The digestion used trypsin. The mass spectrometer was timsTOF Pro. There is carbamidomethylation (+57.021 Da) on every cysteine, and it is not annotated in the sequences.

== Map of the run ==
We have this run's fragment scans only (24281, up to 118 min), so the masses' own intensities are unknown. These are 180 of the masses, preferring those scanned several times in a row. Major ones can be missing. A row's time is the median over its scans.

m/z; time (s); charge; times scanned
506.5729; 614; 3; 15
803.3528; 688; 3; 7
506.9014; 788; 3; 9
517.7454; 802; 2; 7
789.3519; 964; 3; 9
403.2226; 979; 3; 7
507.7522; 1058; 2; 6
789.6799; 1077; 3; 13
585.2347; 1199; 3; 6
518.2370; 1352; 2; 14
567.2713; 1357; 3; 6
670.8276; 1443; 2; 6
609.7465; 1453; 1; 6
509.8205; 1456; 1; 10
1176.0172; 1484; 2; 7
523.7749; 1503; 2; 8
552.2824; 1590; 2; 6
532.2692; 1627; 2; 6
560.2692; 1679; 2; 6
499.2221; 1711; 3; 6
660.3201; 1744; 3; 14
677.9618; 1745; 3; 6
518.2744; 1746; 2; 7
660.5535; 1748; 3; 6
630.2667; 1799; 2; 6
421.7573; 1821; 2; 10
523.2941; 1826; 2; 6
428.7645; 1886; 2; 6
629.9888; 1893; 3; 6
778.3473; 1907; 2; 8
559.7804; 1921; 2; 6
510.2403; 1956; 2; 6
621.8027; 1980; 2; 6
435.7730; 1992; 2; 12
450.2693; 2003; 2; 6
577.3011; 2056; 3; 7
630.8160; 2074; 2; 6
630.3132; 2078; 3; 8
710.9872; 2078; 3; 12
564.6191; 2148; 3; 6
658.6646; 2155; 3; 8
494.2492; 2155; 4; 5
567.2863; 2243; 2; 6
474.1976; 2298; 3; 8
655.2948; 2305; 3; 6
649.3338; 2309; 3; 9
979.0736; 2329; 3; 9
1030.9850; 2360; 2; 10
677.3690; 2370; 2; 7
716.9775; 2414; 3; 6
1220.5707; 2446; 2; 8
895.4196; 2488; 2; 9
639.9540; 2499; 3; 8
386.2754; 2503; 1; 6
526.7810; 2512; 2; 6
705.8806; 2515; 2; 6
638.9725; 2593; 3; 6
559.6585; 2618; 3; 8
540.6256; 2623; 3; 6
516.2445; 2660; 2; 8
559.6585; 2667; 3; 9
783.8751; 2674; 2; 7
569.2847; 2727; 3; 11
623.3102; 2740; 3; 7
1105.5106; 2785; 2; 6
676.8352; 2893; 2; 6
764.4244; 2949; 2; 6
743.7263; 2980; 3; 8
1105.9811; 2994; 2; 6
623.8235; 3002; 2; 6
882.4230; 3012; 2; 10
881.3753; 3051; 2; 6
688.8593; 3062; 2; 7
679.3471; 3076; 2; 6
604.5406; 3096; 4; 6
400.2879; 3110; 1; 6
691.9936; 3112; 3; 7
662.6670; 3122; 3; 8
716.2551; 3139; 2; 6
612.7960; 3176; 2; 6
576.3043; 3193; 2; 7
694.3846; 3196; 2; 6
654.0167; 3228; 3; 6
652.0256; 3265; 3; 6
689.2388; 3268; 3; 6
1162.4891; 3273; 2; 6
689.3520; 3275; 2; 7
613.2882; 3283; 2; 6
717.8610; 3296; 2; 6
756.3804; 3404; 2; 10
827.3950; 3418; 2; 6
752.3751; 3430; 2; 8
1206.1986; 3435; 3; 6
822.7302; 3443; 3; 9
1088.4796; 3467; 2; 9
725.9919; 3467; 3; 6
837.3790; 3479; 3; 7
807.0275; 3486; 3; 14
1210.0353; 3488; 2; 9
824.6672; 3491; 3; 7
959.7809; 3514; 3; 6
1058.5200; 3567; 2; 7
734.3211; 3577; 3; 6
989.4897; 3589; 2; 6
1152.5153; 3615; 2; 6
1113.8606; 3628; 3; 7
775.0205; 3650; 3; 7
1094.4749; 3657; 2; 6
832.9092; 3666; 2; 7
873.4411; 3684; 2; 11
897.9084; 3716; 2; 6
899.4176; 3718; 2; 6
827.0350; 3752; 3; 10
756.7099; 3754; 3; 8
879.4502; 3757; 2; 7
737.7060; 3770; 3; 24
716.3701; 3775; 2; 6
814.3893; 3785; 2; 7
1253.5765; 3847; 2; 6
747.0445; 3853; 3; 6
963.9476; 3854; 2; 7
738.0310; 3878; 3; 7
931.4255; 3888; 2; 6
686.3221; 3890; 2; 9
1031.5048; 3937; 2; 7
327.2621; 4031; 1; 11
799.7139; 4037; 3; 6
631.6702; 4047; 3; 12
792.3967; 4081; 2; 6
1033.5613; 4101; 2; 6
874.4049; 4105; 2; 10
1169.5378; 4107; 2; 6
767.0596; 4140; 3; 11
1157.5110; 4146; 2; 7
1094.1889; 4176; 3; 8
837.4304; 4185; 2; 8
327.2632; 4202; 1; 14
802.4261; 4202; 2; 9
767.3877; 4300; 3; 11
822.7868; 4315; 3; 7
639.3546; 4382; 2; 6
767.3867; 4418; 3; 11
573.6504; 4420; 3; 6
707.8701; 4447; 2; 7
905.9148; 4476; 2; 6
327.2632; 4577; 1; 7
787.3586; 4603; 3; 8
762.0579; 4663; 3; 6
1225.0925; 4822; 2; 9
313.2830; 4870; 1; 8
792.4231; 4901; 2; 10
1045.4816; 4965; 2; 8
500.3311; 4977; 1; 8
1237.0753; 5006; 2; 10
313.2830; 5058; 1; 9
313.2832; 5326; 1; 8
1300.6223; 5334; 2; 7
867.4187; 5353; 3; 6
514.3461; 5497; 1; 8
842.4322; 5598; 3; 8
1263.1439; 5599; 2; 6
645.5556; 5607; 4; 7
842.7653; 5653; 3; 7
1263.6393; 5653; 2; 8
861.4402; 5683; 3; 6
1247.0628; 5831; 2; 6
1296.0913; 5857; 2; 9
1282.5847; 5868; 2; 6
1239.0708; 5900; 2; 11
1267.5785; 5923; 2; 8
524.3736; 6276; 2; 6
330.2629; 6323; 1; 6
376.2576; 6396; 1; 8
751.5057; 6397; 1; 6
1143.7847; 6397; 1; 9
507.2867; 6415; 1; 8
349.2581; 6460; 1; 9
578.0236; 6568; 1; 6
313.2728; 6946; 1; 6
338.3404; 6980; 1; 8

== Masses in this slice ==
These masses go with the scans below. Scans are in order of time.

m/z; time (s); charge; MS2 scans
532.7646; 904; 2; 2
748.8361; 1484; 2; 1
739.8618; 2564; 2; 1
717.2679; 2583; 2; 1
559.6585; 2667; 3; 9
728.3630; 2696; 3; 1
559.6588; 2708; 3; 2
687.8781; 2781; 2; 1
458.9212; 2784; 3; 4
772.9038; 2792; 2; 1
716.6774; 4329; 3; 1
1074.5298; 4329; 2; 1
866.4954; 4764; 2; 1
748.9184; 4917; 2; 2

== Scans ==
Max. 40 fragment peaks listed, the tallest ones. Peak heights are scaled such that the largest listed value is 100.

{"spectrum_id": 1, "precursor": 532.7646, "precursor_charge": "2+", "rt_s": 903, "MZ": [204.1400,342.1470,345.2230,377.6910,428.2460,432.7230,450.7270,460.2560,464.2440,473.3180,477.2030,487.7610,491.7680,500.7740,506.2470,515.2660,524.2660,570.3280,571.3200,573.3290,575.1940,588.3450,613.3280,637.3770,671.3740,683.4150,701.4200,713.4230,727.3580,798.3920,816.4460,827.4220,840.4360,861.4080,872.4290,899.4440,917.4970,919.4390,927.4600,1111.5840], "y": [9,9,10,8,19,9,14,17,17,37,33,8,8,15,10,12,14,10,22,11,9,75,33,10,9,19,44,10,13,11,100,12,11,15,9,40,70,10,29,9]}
Peptide call: M(+15.99)TDLDLRGK - probable
Annotated peaks:
y4: 473.3180
b4: 477.2030
precursor-CH4SO++: 500.7740
precursor-NH3++: 524.2660
y5-H2O: 570.3280
y5-NH3: 571.3200
y5: 588.3450
y6-H2O: 683.4150
y6: 701.4200
y7: 816.4460
b7: 861.4080
y8: 917.4970

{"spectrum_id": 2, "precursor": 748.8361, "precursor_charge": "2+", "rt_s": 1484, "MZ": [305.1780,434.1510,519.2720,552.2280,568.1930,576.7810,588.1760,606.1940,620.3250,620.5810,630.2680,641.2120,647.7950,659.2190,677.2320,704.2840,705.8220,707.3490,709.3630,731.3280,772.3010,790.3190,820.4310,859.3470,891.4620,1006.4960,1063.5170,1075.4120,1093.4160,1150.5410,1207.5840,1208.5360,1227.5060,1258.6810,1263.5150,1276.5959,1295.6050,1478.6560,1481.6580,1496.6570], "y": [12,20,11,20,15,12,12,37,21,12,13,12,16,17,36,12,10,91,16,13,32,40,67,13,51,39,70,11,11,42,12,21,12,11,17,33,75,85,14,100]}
Peptide call: SDSGSGDALSTDVASK - confident
Annotated peaks:
y3: 305.1780
b5: 434.1510
y5: 519.2720
b7-H2O: 588.1760
b7: 606.1940
y6: 620.3250
y14++: 647.7950
b8-H2O: 659.2190
b8: 677.2320
y7: 707.3490
b9-H2O: 772.3010
b9: 790.3190
y8: 820.4310
b10-H2O: 859.3470
y9: 891.4620
y10: 1006.4960
y11: 1063.5170
b12-H2O: 1075.4120
b12: 1093.4160
y12: 1150.5410
y13: 1207.5840
b14: 1263.5150
y14-H2O: 1276.5959
precursor: 1496.6570

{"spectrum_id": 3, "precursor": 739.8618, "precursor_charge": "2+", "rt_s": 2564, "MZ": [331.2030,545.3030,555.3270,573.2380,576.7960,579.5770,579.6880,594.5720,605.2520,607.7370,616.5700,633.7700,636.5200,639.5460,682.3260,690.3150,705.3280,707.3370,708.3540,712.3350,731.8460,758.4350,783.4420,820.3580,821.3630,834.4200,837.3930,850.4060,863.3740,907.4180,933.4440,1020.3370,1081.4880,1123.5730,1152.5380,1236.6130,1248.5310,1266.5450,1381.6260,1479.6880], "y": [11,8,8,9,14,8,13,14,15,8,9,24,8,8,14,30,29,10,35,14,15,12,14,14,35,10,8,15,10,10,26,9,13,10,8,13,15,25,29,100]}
Peptide call: VIGEM(+15.99)IDCEIQR - probable
Annotated peaks:
y4: 545.3030
y10++: 633.7700
y11++: 690.3150
y5: 705.3280
y6: 820.3580
y7: 933.4440
y10-H2O: 1248.5310
y10: 1266.5450

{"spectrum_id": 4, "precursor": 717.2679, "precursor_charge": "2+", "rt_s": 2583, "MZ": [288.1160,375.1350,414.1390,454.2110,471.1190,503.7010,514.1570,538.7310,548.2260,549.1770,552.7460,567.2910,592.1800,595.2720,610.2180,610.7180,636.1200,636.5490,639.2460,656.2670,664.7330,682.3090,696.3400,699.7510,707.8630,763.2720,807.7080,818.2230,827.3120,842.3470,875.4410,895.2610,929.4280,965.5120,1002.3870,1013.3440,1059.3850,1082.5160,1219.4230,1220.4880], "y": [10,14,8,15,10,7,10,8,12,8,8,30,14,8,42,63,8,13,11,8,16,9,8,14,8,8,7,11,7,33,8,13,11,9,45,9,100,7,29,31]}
Peptide call: DVCGCCDLCFK - confident
Annotated peaks:
b3: 375.1350
b4-H2O: 414.1390
y3: 454.2110
internal CCDL: 549.1770
y4: 567.2910
b5: 592.1800
y9++: 610.2180
y5: 682.3090
y6: 842.3470
y7: 1002.3870
y8: 1059.3850
y9: 1219.4230

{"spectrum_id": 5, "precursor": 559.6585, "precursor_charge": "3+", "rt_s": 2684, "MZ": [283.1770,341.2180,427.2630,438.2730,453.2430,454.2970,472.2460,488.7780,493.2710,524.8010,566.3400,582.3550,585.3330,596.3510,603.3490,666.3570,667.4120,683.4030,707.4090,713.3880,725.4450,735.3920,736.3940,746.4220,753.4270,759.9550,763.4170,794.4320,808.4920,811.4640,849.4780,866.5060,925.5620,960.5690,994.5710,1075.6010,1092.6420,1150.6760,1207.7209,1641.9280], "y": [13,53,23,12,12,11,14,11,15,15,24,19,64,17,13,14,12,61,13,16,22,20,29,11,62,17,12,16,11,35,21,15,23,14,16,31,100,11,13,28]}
Peptide call: SAANKLPALQTQLPPK - confident
Annotated peaks:
y3: 341.2180
internal ANKL: 427.2630
y4: 454.2970
b5: 472.2460
b10-H2O++: 488.7780
y5: 582.3550
b6: 585.3330
y12++: 667.4120
y6: 683.4030
b8-NH3: 736.3940
b8: 753.4270
y14++: 759.9550
y7-NH3: 794.4320
y7: 811.4640
b9-NH3: 849.4780
b9: 866.5060
b10: 994.5710
y10-NH3: 1075.6010
y10: 1092.6420

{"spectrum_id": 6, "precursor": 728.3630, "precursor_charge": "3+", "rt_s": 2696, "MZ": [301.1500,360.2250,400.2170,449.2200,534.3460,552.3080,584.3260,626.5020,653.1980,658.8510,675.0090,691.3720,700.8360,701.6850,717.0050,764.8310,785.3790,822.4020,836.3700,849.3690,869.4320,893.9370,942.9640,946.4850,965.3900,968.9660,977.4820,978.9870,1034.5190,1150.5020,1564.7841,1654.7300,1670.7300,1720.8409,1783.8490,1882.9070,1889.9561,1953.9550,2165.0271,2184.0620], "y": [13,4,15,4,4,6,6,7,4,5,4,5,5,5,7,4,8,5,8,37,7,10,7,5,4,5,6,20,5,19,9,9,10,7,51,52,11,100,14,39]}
Peptide call: TQAVIAAQHLSVDPARTEM(+15.99)E - probable
Annotated peaks:
b3: 301.1500
b4: 400.2170
b6: 584.3260
b13-H2O++: 658.8510
y7-CH4SO: 785.3790
y7: 849.3690
y18-NH3++: 968.9660
y18++: 977.4820
y10: 1150.5020
y16: 1783.8490
y17: 1882.9070
y18-CH4SO: 1889.9561
y18: 1953.9550

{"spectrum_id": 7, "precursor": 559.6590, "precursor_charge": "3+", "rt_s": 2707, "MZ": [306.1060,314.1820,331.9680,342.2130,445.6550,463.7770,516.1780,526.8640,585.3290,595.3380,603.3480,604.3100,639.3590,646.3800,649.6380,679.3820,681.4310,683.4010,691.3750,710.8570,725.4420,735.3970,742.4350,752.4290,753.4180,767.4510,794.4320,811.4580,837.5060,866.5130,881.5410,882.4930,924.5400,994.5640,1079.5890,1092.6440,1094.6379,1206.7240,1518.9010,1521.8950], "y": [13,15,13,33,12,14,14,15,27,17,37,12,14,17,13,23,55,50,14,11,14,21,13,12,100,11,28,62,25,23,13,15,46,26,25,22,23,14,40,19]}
Same precursor as scan 5 and at about the same time. Recurring here: scan 5's b6, b8, b9, b10, y6, y7 and y10.
Peptide call: SAANKLPALQTQLPPK - probable
Annotated peaks:
internal ANK: 314.1820
y6++: 342.2130
b6: 585.3290
y6: 683.4010
b8-H2O: 735.3970
b8: 753.4180
y7-NH3: 794.4320
y7: 811.4580
b9: 866.5130
y8: 924.5400
b10: 994.5640
y10: 1092.6440
y14: 1518.9010

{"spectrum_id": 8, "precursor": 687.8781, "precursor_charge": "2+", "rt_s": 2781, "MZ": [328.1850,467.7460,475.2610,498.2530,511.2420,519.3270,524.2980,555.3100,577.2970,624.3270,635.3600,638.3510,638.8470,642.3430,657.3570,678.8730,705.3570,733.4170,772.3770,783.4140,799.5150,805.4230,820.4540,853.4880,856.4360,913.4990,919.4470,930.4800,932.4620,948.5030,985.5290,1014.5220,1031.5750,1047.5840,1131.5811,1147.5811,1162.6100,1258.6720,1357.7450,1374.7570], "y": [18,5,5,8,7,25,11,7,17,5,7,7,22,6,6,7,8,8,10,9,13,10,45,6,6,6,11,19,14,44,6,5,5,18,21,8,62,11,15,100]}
Peptide call: VLDVQSVDKFPK - confident
Annotated peaks:
b3: 328.1850
y4: 519.3270
y9++: 524.2980
b5: 555.3100
b6-H2O: 624.3270
y11++: 638.3510
b6: 642.3430
precursor-H2O++: 678.8730
y6: 733.4170
y7: 820.4540
b8: 856.4360
y8: 948.5030
y9: 1047.5840
y10: 1162.6100
y11-NH3: 1258.6720
precursor: 1374.7570

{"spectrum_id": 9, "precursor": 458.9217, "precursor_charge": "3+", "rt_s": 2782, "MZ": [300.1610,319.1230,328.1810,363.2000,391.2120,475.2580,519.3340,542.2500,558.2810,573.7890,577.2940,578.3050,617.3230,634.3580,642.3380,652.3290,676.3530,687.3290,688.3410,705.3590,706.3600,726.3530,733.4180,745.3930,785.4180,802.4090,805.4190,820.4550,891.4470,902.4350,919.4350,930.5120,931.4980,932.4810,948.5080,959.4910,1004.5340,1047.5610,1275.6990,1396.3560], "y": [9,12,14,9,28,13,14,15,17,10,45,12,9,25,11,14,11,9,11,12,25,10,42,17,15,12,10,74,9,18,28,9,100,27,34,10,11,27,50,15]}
Same neutral mass as scan 8, at another charge and at about the same time. The peaks in common include that scan's b3, b6, y4, y6, y7 and y8.
Peptide call: VLDVQSVDKFPK - confident
Annotated peaks:
b3: 328.1810
y4: 519.3340
y5-NH3: 617.3230
y5: 634.3580
b6: 642.3380
y6: 733.4180
y7: 820.4550
y8-H2O: 930.5120
y8-NH3: 931.4980
y8: 948.5080
y11: 1275.6990

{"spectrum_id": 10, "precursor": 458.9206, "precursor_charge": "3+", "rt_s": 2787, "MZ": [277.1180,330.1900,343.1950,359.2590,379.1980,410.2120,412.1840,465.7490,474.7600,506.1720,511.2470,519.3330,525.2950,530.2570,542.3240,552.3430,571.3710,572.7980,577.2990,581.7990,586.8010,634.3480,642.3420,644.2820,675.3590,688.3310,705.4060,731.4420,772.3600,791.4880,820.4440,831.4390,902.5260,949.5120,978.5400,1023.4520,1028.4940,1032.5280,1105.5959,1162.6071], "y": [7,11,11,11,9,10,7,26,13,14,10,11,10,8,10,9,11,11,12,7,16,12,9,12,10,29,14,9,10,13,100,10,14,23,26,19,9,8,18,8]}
Same neutral mass as scan 8, at another charge and at about the same time. Recurring here: that scan's b6, y4, y7 and y10.
Peptide call: VLDVQSVDKFPK - confident
Annotated peaks:
internal VDK: 343.1950
y8-H2O++: 465.7490
y8++: 474.7600
y4: 519.3330
y10-H2O++: 572.7980
y10++: 581.7990
y5: 634.3480
b6: 642.3420
y7: 820.4440
y10: 1162.6071

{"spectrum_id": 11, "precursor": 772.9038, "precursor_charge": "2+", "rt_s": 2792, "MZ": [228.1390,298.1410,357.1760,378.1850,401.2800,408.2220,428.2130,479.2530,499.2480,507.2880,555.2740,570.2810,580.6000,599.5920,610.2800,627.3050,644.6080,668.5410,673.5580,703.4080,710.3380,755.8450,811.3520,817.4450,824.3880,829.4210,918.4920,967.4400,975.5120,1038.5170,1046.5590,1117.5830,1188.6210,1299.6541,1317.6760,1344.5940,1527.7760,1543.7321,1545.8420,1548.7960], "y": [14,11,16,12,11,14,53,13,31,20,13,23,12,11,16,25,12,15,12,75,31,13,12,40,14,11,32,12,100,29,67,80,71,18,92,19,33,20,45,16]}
Peptide call: NIEAAAGTNPVVFNK - confident
Annotated peaks:
b3: 357.1760
y3: 408.2220
b4: 428.2130
y9-H2O++: 479.2530
b5: 499.2480
y4: 507.2880
b6: 570.2810
b7-NH3: 610.2800
b7: 627.3050
y6: 703.4080
b8-H2O: 710.3380
y7: 817.4450
b9-H2O: 824.3880
y8: 918.4920
y9: 975.5120
b11: 1038.5170
y10: 1046.5590
y11: 1117.5830
y12: 1188.6210
y13-H2O: 1299.6541
y13: 1317.6760

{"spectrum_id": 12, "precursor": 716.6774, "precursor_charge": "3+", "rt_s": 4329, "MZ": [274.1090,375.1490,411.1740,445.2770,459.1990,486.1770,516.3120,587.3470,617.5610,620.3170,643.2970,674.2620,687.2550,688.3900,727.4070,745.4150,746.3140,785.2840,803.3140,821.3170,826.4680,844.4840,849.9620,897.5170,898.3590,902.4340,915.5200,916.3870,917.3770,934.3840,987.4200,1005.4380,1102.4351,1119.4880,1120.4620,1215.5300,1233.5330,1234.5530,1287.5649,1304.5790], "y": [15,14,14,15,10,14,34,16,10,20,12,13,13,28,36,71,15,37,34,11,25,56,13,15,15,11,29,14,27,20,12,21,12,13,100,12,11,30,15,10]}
Peptide call: SGETEDTTIADLAVGTAAGQIK - probable
Annotated peaks:
b4: 375.1490
y4: 445.2770
b5-H2O: 486.1770
y5: 516.3120
y6: 587.3470
y7: 688.3900
y8-H2O: 727.4070
y8: 745.4150
b8-H2O: 803.3140
b8: 821.3170
y9-H2O: 826.4680
y9: 844.4840
y10-H2O: 897.5170
y10: 915.5200
b9-H2O: 916.3870
b9: 934.3840
b10-H2O: 987.4200
b10: 1005.4380
b11-H2O: 1102.4351
b11: 1120.4620
b12-H2O: 1215.5300
b12: 1233.5330
b13: 1304.5790

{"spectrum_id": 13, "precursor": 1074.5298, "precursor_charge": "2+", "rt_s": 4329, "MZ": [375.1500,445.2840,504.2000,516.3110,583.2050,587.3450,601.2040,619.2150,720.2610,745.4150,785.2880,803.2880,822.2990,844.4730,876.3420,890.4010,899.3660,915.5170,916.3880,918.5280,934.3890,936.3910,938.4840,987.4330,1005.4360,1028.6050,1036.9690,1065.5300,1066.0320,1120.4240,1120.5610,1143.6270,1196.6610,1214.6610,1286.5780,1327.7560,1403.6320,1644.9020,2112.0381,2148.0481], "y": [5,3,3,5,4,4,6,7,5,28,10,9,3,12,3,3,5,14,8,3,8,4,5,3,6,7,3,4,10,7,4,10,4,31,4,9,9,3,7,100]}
The same neutral mass as scan 12, at another charge and at about the same time. Recurring here: scan 12's b9, b10, y4, y5, y6, y8, y9 and y10.
Peptide call: SGETEDTTIADLAVGTAAGQIK - confident
Annotated peaks:
b4: 375.1500
y4: 445.2840
b5: 504.2000
y5: 516.3110
y6: 587.3450
b6-H2O: 601.2040
b6: 619.2150
b7: 720.2610
y8: 745.4150
b8-H2O: 803.2880
y9: 844.4730
y10: 915.5170
b9-H2O: 916.3880
b9: 934.3890
b10-H2O: 987.4330
b10: 1005.4360
y11: 1028.6050
precursor-H2O++: 1065.5300
precursor-NH3++: 1066.0320
y12: 1143.6270
y13-H2O: 1196.6610
y13: 1214.6610
b13-H2O: 1286.5780
y14: 1327.7560
b14: 1403.6320
y17: 1644.9020
precursor: 2148.0481

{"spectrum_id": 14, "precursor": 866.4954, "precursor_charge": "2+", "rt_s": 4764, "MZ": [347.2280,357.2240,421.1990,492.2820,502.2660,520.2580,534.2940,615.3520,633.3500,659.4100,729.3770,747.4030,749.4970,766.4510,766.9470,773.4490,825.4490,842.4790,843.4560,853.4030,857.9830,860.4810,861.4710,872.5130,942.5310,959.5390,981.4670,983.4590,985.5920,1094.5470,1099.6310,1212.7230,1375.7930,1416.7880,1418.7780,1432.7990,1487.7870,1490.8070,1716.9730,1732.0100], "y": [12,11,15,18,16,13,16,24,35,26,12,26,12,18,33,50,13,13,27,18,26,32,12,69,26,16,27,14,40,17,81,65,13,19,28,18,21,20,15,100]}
Peptide call: not identified

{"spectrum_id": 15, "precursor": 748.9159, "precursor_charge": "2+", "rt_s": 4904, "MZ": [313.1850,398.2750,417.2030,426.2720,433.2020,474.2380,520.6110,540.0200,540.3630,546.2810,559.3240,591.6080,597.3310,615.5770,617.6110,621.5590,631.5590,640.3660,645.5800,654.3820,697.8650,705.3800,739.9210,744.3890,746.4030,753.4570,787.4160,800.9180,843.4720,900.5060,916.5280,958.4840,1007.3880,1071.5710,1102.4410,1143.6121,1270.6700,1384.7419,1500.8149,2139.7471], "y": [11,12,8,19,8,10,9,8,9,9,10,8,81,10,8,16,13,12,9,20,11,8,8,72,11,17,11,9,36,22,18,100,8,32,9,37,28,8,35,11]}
Peptide call: LLGAAIDVFPVEPR - probable
Annotated peaks:
internal LGAA: 313.1850
a5: 398.2750
b5: 426.2720
y5: 597.3310
b7: 654.3820
precursor-H2O++: 739.9210
y6: 744.3890
b8: 753.4570
y7: 843.4720
b9: 900.5060
y8: 958.4840
y9: 1071.5710
y12: 1270.6700

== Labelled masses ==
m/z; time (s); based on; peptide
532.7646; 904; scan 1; M(+15.99)TDLDLRGK
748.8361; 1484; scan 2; SDSGSGDALSTDVASK
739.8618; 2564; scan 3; VIGEM(+15.99)IDCEIQR
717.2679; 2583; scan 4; DVCGCCDLCFK
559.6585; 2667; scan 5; SAANKLPALQTQLPPK
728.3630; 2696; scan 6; TQAVIAAQHLSVDPARTEM(+15.99)E
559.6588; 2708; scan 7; SAANKLPALQTQLPPK
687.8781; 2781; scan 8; VLDVQSVDKFPK
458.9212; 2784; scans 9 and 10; VLDVQSVDKFPK
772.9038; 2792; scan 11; NIEAAAGTNPVVFNK
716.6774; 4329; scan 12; SGETEDTTIADLAVGTAAGQIK
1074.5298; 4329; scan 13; SGETEDTTIADLAVGTAAGQIK
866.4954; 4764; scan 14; unknown
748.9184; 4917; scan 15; LLGAAIDVFPVEPR